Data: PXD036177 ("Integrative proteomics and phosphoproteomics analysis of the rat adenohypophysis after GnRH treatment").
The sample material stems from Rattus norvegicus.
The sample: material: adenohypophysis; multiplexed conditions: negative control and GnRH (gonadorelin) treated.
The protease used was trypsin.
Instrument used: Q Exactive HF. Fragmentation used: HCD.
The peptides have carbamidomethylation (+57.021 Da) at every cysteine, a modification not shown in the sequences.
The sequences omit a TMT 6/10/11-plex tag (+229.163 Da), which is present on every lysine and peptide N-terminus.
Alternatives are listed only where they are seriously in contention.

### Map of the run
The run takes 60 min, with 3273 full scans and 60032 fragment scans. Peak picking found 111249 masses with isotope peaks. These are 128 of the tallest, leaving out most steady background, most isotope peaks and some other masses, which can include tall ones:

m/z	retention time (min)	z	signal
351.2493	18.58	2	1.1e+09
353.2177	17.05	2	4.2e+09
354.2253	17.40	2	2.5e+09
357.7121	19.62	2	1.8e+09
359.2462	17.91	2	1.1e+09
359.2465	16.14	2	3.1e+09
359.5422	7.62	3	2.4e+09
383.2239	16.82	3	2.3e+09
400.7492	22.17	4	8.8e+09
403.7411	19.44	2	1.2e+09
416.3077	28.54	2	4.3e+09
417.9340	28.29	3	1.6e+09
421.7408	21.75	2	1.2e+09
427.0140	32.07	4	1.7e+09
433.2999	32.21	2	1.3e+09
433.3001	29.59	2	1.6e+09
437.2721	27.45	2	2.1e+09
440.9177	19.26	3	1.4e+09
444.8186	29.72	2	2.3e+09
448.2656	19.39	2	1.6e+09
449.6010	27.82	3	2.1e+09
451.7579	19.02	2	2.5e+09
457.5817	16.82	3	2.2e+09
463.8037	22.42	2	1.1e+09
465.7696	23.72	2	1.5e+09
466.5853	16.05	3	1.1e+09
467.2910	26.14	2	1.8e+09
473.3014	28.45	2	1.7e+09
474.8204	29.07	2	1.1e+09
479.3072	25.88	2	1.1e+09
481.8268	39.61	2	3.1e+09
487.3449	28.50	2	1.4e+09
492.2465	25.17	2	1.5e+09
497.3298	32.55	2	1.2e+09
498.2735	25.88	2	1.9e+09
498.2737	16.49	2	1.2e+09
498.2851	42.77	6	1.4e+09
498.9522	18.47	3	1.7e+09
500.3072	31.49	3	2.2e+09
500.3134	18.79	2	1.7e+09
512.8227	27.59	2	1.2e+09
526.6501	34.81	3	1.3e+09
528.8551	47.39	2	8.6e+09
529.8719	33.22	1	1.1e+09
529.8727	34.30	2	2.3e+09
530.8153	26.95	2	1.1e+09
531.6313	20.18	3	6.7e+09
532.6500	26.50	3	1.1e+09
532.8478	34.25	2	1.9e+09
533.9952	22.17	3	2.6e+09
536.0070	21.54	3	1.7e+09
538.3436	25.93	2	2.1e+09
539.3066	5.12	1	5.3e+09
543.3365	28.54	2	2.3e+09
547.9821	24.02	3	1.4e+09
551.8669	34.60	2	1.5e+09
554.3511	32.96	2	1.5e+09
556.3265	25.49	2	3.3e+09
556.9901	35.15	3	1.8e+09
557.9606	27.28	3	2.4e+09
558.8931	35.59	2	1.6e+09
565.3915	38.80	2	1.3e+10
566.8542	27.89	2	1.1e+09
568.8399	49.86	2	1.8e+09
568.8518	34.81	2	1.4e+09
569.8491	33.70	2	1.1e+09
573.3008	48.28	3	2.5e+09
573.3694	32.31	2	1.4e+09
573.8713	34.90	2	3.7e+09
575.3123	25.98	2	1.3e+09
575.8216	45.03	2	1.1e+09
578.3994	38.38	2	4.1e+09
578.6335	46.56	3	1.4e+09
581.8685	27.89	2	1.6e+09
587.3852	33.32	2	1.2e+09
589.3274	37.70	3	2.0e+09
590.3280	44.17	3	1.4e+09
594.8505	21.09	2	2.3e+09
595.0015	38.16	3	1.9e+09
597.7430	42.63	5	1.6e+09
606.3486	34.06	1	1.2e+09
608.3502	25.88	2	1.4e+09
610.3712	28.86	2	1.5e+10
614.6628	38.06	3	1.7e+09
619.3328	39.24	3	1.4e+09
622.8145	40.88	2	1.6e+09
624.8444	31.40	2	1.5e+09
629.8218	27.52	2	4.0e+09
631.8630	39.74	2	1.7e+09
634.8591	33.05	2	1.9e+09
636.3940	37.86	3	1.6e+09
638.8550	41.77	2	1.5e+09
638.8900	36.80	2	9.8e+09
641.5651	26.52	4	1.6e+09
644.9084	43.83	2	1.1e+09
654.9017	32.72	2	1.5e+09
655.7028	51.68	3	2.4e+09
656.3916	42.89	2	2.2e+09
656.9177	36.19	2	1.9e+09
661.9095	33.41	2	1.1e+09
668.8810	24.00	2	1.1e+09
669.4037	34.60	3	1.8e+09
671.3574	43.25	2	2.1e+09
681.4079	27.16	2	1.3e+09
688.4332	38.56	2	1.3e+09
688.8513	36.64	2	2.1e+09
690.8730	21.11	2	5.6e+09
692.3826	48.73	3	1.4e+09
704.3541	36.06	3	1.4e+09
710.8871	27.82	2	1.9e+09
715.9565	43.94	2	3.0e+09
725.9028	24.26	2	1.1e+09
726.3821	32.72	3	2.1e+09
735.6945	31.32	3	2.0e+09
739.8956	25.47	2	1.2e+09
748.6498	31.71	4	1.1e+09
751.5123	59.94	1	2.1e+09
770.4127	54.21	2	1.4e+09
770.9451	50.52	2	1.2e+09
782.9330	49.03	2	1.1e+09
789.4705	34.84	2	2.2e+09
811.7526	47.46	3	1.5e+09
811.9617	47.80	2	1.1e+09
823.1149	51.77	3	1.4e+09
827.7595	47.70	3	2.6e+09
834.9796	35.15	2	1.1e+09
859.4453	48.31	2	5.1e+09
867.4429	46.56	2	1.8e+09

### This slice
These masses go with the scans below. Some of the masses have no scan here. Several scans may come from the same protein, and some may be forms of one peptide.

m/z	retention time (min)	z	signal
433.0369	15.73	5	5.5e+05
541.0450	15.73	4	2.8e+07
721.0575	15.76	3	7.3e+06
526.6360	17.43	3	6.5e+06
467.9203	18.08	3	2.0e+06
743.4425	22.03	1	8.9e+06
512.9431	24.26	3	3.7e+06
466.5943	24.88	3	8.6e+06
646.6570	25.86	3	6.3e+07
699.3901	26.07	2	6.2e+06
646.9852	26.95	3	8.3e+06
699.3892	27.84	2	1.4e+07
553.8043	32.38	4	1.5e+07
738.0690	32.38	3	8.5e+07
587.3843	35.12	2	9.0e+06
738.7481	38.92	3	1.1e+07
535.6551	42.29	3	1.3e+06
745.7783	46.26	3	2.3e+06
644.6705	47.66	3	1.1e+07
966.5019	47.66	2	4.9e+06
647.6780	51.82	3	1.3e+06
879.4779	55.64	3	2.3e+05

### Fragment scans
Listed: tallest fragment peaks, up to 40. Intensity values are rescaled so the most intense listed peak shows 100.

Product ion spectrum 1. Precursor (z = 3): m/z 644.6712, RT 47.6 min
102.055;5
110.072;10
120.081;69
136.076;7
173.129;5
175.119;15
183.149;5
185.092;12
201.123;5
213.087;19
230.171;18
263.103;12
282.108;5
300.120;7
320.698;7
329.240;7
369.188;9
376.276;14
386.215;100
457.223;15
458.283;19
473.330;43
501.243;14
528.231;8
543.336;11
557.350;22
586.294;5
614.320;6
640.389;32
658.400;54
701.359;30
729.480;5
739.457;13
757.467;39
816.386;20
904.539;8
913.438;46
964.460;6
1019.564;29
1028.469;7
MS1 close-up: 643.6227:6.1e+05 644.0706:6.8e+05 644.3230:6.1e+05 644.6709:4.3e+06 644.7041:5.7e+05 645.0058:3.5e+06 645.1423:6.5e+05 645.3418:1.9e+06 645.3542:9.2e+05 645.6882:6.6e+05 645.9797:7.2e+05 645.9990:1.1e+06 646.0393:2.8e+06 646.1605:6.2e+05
Call: VEVTVFDPDSLDPNR
Confidence in the match: near certain
Source protein: Endoplasmic reticulum-Golgi intermediate compartment protein (Ergic3, D3ZU83)
Matched peaks: 175.119 [y1], 386.215 [y3], 501.243 [y4], 701.359 [y6], 816.386 [y7], 913.438 [y8], 457.223 [y8^2], 1028.469 [y9], 329.240 [b1], 458.283 [b2], 557.350 [b3], 658.400 [b4], 757.467 [b5], 904.539 [b6], 1019.564 [b7], 369.188 [y3-17], 640.389 [b4-18], 739.457 [b5-18], 173.129 [int. VT-28], 185.092 [int. DP-28], 201.123 [int. VT], 213.087 [int. DP], 263.103 [int. FD], 282.108 [int. PDS-18], 300.120 [int. PDS], 528.231 [int. PDSLD], 102.055 [imm(E)], 120.081 [imm(F)], 230.171 [cleaved tag]

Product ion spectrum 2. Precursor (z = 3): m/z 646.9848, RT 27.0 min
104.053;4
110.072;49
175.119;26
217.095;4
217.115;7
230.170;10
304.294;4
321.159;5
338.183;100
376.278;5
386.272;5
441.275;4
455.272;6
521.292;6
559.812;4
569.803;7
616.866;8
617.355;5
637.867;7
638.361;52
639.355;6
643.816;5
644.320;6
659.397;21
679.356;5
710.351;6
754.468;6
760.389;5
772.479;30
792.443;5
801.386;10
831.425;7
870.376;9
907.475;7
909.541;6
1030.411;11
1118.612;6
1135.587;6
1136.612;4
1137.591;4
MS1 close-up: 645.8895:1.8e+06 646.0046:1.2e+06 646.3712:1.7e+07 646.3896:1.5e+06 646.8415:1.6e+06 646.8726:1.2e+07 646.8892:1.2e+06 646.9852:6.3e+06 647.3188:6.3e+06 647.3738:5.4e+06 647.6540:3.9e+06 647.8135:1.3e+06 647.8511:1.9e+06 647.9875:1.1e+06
Call: IQSTLHCCGVTN(deam)YR
Confidence in the match: near certain
Source protein: Tetraspanin (Tspan6, A0A8I6A7Q5)
Matched peaks: 175.119 [y1], 338.183 [y2], 710.351 [y6], 870.376 [y7], 1030.411 [y8], 659.397 [b4], 772.479 [b5], 909.541 [b6], 455.272 [b6^2], 643.816 [b9^2], 801.386 [b12^2], 321.159 [y2-17], 754.468 [b5-18], 110.072 [imm(H)], 230.170 [cleaved tag], 644.320 [b9^2 iso1]

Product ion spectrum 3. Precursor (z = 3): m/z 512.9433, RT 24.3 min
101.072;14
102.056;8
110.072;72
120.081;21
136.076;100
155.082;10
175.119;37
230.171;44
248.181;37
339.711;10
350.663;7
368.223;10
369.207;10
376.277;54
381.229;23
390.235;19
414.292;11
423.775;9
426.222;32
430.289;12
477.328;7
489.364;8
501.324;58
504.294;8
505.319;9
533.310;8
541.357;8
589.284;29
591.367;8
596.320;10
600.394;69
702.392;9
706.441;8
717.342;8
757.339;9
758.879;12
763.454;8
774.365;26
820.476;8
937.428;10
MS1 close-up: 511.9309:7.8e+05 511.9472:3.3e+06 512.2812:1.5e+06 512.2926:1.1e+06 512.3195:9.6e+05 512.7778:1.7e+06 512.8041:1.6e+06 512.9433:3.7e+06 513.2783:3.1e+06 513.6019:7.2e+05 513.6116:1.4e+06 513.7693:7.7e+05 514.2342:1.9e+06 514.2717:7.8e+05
Call: SIAVYGQYGGHR
Confidence in the match: near certain
Source protein: Complement component C7 (C7, A0ABK0M8W6)
Matched peaks: 175.119 [y1], 426.222 [y4], 589.284 [y5], 717.342 [y6], 774.365 [y7], 937.428 [y8], 430.289 [b2], 501.324 [b3], 600.394 [b4], 763.454 [b5], 820.476 [b6], 350.663 [y6-17^2], 757.339 [y7-17], 101.072 [imm(Q)], 110.072 [imm(H)], 136.076 [imm(Y)], 230.171 [cleaved tag]

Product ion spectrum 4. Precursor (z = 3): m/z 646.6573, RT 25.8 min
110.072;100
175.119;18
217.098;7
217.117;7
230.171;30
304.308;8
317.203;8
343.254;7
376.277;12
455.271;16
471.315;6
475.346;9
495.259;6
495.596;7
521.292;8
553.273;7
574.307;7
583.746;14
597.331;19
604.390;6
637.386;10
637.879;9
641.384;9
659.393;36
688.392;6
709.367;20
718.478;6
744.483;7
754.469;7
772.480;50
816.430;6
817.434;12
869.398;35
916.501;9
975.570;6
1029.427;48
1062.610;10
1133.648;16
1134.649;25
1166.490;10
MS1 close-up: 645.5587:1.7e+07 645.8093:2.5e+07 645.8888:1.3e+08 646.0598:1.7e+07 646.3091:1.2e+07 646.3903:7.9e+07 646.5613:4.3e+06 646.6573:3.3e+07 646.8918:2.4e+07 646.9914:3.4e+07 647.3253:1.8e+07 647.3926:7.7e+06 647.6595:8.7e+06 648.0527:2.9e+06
Against scan 2, this peptide measures about 0.98 Da lighter. Shared peaks include scan 2's b4, b5, b6^2 and y1. Moved by the same mass: scan 2's y6 to 709.367, y7 to 869.398, y8 to 1029.427.
Call: IQSTLHCCGVTNYR
Confidence in the match: near certain
Source protein: Tetraspanin (Tspan6, A0A8I6A7Q5)
Matched peaks: 175.119 [y1], 553.273 [y4], 709.367 [y6], 869.398 [y7], 1029.427 [y8], 1166.490 [y9], 583.746 [y9^2], 343.254 [b1], 471.315 [b2], 659.393 [b4], 772.480 [b5], 455.271 [b6^2], 641.384 [b4-18], 754.469 [b5-18], 744.483 [a5], 110.072 [imm(H)], 230.171 [cleaved tag]

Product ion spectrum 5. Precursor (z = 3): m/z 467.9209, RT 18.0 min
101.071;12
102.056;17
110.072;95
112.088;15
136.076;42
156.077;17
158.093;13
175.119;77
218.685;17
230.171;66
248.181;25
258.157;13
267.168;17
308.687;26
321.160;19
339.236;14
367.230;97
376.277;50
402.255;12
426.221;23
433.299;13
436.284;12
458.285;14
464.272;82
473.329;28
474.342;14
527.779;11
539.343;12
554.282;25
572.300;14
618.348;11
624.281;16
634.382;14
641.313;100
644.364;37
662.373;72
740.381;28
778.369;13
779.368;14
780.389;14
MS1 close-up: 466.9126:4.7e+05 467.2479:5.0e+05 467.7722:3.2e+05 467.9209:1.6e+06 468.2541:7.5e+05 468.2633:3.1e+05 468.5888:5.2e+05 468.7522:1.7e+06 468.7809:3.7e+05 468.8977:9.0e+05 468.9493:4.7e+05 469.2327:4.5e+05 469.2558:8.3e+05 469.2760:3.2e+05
Call: FSPTVSQNHR
Confidence in the match: near certain
Source protein: Ring finger protein 213 (Rnf213, A0A8I6AKP6)
Matched peaks: 175.119 [y1], 426.221 [y3], 554.282 [y4], 641.313 [y5], 321.160 [y5^2], 740.381 [y6], 464.272 [b2], 662.373 [b4], 158.093 [y1-17], 624.281 [y5-17], 644.364 [b4-18], 634.382 [a4], 101.071 [imm(Q)], 110.072 [imm(H)], 112.088 [imm(R-17)], 230.171 [cleaved tag]

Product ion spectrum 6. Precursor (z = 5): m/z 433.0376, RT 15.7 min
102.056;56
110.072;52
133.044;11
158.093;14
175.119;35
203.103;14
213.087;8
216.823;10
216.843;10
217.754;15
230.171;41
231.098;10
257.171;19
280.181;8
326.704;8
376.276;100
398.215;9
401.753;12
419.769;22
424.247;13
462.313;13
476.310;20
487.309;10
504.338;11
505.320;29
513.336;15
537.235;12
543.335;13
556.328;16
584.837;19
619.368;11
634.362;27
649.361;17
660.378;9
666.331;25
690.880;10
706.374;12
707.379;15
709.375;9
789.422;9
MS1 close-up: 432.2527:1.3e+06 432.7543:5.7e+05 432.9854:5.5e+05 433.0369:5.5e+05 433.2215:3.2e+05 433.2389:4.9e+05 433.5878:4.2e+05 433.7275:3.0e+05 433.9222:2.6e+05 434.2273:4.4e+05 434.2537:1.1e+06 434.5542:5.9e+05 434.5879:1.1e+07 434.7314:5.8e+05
Call: KHNLCGETEEEK
Confidence in the match: near certain
Source protein: Glutathione S-transferase Mu 4 (Gstm4, Q5BK56)
Matched peaks: 376.276 [y1], 505.320 [y2], 634.362 [y3], 419.769 [b3^2], 280.181 [b3^3], 476.310 [b4^2], 556.328 [b5^2], 584.837 [b6^2], 649.361 [b7^2], 487.309 [y2-18], 690.880 [b8-18^2], 203.103 [int. ET-28], 213.087 [int. ET-18], 231.098 [int. ET], 102.056 [imm(E)], 110.072 [imm(H)], 133.044 [imm(C(cam))], 230.171 [cleaved tag]

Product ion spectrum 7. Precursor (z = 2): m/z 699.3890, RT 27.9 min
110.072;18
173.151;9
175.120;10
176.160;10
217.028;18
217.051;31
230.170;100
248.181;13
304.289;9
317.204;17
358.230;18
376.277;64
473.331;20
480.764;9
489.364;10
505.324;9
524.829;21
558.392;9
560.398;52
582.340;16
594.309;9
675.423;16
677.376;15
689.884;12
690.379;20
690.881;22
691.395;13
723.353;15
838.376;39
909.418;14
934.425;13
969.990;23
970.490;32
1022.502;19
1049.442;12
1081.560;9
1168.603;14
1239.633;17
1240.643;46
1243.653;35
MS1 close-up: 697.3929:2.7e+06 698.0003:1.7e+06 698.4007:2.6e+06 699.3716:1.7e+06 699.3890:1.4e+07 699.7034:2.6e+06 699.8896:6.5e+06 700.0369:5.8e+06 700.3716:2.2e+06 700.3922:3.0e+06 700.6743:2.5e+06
Call: SNYEN(deam)ALK
Confidence in the match: near certain
Source protein: Tetraspanin (Tspan6, A0A8I6A7Q5)
Matched peaks: 376.277 [y1], 489.364 [y2], 560.398 [y3], 675.423 [y4], 317.204 [b1], 594.309 [b3], 723.353 [b4], 838.376 [b5], 909.418 [b6], 1022.502 [b7], 690.379 [precursor-18^2], 690.881 [precursor-17^2], 230.170 [cleaved tag]

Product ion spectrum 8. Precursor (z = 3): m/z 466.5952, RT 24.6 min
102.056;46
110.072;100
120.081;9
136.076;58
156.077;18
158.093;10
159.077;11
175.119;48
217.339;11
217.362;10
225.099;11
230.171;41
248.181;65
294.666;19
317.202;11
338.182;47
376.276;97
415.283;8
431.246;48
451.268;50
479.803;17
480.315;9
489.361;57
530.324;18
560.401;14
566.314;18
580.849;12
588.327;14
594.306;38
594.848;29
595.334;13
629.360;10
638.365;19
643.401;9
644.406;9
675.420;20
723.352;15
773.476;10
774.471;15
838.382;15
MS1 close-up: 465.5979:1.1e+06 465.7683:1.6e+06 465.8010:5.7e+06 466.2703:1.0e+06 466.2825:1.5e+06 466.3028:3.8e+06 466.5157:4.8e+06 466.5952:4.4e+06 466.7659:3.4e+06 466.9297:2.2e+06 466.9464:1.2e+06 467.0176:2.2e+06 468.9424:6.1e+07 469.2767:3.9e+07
The same neutral mass as scan 7, at another charge, but 3 min earlier. Recurring here: that scan's b1, b3, b4, b5, y1, y2, y3 and y4.
Call: SNYEN(deam)ALK
Confidence in the match: near certain
Source protein: Tetraspanin (Tspan6, A0A8I6A7Q5)
Matched peaks: 376.276 [y1], 489.361 [y2], 560.401 [y3], 675.420 [y4], 317.202 [b1], 431.246 [b2], 594.306 [b3], 723.352 [b4], 838.382 [b5], 566.314 [a3], 102.056 [imm(E)], 136.076 [imm(Y)], 230.171 [cleaved tag]

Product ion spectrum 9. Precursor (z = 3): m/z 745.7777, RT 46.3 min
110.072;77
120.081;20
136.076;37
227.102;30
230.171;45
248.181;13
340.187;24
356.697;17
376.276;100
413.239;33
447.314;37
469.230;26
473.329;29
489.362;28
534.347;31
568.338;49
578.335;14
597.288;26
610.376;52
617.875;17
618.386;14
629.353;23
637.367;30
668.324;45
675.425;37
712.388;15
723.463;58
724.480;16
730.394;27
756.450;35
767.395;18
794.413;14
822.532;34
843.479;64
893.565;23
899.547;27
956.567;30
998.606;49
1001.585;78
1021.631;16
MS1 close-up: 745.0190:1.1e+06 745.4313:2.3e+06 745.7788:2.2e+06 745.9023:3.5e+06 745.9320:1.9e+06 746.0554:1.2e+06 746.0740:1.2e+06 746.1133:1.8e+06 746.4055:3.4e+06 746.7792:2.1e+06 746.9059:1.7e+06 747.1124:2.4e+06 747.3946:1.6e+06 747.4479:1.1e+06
Call: ISDLGLAVHVPEGQTIK
Confidence in the match: very likely
Source protein: G protein-coupled receptor kinase (Gprk6, A6KAS8)
Matched peaks: 376.276 [y1], 489.362 [y2], 1001.585 [y7], 899.547 [b7], 998.606 [b8], 568.338 [b9^2], 617.875 [b10^2], 110.072 [imm(H)], 230.171 [cleaved tag]

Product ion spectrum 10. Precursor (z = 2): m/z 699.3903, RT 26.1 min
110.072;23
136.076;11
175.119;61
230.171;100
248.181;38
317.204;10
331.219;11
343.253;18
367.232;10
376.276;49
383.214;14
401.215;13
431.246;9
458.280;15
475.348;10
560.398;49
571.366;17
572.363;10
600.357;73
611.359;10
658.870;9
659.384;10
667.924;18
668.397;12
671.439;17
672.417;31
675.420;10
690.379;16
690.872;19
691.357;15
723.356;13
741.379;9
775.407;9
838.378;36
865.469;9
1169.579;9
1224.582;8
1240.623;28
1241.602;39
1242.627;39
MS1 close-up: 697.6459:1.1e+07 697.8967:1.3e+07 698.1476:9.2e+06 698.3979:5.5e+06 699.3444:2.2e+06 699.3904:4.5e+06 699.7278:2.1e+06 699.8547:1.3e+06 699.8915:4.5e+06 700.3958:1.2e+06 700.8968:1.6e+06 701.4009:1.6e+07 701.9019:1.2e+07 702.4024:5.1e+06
Same neutral mass as scan 8, in a different charge state. Shared peaks include that scan's b1, b2, b4, b5, y1, y3 and y4.
Call: SNYEN(deam)ALK
Confidence in the match: near certain
Source protein: Tetraspanin (Tspan6, A0A8I6A7Q5)
Matched peaks: 376.276 [y1], 560.398 [y3], 675.420 [y4], 317.204 [b1], 431.246 [b2], 723.356 [b4], 838.378 [b5], 690.379 [precursor-18^2], 690.872 [precursor-17^2], 136.076 [imm(Y)], 230.171 [cleaved tag]

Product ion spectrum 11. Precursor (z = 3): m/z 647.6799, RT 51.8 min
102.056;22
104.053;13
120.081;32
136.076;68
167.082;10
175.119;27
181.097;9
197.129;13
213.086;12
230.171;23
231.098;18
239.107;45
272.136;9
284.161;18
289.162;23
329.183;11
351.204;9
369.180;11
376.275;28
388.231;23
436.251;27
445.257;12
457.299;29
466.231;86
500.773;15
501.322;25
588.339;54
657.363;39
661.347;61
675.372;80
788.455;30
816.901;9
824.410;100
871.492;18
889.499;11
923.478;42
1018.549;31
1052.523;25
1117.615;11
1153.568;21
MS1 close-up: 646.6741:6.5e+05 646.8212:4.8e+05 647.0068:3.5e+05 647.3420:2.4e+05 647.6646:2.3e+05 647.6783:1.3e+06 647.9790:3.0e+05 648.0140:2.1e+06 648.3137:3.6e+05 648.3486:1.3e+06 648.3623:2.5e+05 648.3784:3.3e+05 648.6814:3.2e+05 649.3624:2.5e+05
Call: GGIMSLTEVYCLVNR
Confidence in the match: near certain
Source protein: Vacuolar protein-sorting-associated protein 36 (Vps36, P0C0A2)
Matched peaks: 175.119 [y1], 289.162 [y2], 388.231 [y3], 661.347 [y5], 824.410 [y6], 923.478 [y7], 1052.523 [y8], 1153.568 [y9], 457.299 [b3], 588.339 [b4], 675.372 [b5], 788.455 [b6], 889.499 [b7], 1018.549 [b8], 1117.615 [b9], 272.136 [y2-17], 657.363 [b5-18], 871.492 [b7-18], 213.086 [int. TE-18], 231.098 [int. TE], 102.056 [imm(E)], 104.053 [imm(M)], 136.076 [imm(Y)], 230.171 [cleaved tag]

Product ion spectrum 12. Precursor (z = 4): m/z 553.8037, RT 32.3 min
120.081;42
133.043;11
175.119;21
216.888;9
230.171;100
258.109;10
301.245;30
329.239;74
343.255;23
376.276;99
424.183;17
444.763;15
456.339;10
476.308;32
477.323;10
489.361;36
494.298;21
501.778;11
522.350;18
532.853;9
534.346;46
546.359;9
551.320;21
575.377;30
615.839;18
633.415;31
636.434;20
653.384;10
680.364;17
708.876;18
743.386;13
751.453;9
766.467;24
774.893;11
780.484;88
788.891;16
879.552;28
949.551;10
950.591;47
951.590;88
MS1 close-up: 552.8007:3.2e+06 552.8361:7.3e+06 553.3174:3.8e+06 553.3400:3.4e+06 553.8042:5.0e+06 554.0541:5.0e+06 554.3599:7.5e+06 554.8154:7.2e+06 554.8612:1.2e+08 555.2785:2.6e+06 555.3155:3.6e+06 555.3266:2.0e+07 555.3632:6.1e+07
Call: DADKVNEEGCFIK
Confidence in the match: near certain
Source protein: Tetraspanin (Tspan6, A0A8I6A7Q5)
Matched peaks: 376.276 [y1], 489.361 [y2], 636.434 [y3], 444.763 [b4^2], 494.298 [b5^2], 551.320 [b6^2], 615.839 [b7^2], 680.364 [b8^2], 708.876 [b9^2], 788.891 [b10^2], 120.081 [imm(F)], 133.043 [imm(C(cam))], 230.171 [cleaved tag]

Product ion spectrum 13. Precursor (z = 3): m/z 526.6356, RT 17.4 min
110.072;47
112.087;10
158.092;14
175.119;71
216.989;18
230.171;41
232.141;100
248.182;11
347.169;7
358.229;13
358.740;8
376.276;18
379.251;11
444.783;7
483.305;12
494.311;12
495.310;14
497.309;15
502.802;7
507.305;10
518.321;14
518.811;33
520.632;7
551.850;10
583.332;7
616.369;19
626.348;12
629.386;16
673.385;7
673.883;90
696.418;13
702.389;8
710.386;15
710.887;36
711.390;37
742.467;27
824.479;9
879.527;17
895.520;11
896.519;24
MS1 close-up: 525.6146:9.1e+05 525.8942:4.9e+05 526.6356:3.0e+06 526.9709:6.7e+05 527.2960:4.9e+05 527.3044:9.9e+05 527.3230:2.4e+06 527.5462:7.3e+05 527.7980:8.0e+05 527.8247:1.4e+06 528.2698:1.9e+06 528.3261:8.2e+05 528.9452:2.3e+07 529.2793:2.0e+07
Call: KETATLEDGR
Confidence in the match: near certain
Source protein: Uncharacterized protein RGD1305828_predicted (Dpy19l4, A6JFT1)
Matched peaks: 175.119 [y1], 232.141 [y2], 347.169 [y3], 358.740 [b2^2], 444.783 [b4^2], 495.310 [b5^2], 551.850 [b6^2], 616.369 [b7^2], 673.883 [b8^2], 702.389 [b9^2], 158.092 [y1-17], 520.632 [precursor-18^3], 112.087 [imm(R-17)], 230.171 [cleaved tag]

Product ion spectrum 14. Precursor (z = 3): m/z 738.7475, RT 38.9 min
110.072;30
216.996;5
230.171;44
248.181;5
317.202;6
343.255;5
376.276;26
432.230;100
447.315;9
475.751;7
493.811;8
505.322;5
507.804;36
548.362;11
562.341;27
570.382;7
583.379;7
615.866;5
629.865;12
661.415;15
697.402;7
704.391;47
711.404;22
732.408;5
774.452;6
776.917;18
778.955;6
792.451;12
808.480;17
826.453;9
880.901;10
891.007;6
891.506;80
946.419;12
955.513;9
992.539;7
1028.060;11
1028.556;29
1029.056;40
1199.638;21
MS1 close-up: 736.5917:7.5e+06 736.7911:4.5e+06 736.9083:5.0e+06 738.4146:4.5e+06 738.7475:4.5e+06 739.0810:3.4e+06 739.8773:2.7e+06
Call: SDPQKPFYMVGEK via the M+1 peak
Confidence in the match: near certain
Source protein: Complement component C7 (C7, A0ABK0M8W6)
Matched peaks: 376.276 [y1], 505.322 [y2], 562.341 [y3], 661.415 [y4], 792.451 [y5], 955.513 [y6], 1199.638 [y8], 778.955 [y9^2], 891.506 [y11^2], 317.202 [b1], 432.230 [b2], 507.804 [b5^2], 629.865 [b7^2], 711.404 [b8^2], 776.917 [b9^2], 826.453 [b10^2], 732.408 [precursor-18^3], 583.379 [int. PQK], 230.171 [cleaved tag]

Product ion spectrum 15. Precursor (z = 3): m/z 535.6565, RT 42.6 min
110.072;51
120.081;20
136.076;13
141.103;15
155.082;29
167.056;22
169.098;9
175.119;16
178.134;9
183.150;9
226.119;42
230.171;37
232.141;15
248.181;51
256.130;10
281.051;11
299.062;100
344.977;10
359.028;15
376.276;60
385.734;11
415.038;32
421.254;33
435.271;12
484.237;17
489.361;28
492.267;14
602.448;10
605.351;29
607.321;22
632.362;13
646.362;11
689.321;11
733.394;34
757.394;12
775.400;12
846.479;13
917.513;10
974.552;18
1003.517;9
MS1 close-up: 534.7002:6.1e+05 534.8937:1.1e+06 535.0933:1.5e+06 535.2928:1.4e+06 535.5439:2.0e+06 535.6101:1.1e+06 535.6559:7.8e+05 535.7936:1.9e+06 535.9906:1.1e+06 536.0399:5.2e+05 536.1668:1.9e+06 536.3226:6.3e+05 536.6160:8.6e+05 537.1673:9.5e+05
Call: EEVSTVELIK
Confidence in the match: likely
Source protein: Ring finger protein 213 (Rnf213, A0A8I6AKP6), if the peptide is right
Matched peaks: 376.276 [y1], 489.361 [y2], 602.448 [y3], 775.400 [b5], 1003.517 [b7], 757.394 [b5-18], 230.171 [cleaved tag]

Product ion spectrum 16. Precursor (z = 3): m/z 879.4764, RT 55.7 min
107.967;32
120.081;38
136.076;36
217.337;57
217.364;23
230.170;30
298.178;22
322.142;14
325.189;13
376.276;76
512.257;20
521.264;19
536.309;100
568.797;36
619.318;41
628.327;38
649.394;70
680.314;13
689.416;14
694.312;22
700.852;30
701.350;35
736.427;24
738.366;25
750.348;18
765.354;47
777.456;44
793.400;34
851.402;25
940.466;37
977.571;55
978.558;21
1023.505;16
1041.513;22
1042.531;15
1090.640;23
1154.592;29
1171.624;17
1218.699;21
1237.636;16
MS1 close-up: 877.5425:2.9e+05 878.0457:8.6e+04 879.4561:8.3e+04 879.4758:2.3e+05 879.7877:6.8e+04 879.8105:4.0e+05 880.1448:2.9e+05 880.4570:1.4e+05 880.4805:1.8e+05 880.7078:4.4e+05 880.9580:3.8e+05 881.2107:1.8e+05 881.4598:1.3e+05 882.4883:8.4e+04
Call: M(ox)SSELFTLTYGALVTQLCK
Confidence in the match: near certain
Source protein: Trafficking protein particle complex subunit 3 (Trappc3, Q5U1Z2)
Matched peaks: 376.276 [y1], 536.309 [y2], 649.394 [y3], 777.456 [y4], 977.571 [y6], 1090.640 [y7], 1218.699 [y9], 680.314 [b4], 793.400 [b5], 940.466 [b6], 1041.513 [b7], 1154.592 [b8], 1023.505 [b7-18], 1237.636 [b9-18], 322.142 [int. TYG], 120.081 [imm(F)], 136.076 [imm(Y)], 230.170 [cleaved tag]

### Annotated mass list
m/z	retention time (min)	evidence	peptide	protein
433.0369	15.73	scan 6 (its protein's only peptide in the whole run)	KHNLCGETEEEK	Gstm4 (rests on one peptide)
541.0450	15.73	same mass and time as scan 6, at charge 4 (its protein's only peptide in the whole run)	KHNLCGETEEEK	Gstm4 (rests on one peptide)
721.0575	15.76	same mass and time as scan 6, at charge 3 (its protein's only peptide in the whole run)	KHNLCGETEEEK	Gstm4 (rests on one peptide)
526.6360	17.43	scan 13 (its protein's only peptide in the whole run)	KETATLEDGR	Dpy19l4 (rests on one peptide)
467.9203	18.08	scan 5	FSPTVSQNHR	Rnf213
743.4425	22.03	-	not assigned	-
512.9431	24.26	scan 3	SIAVYGQYGGHR	Complement component C7 (A0ABK0M8W6)
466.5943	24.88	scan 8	SNYEN(deam)ALK	Tspan6
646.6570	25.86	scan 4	IQSTLHCCGVTNYR	Tspan6
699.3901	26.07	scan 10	SNYEN(deam)ALK	Tspan6
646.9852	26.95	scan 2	IQSTLHCCGVTN(deam)YR	Tspan6
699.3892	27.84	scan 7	SNYEN(deam)ALK	Tspan6
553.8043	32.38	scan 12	DADKVNEEGCFIK	Tspan6
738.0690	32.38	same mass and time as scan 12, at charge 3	DADKVNEEGCFIK	Tspan6
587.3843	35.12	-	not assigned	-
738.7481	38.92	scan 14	SDPQKPFYMVGEK via the M+1 peak	Complement component C7 (A0ABK0M8W6)
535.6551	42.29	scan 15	EEVSTVELIK (uncertain)	Rnf213, if the peptide is right
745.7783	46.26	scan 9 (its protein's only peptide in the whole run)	ISDLGLAVHVPEGQTIK	Gprk6 (rests on one peptide)
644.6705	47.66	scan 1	VEVTVFDPDSLDPNR	Ergic3
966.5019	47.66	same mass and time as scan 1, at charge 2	VEVTVFDPDSLDPNR	Ergic3
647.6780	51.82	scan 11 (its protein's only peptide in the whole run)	GGIMSLTEVYCLVNR	Vps36 (rests on one peptide)
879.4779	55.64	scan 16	M(ox)SSELFTLTYGALVTQLCK	Trappc3

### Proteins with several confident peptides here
- Scans 2, 4, 7, 8, 10 and 12: 3 peptides of Tetraspanin (Tspan6, A0A8I6A7Q5). These scans cover residues 124-131, 147-160 and 188-200 of its 245 residues.
- Scans 3 and 14: 2 peptides of Complement component C7 (C7, A0ABK0M8W6). These scans cover residues 30-41 and 622-634 of its 824 residues.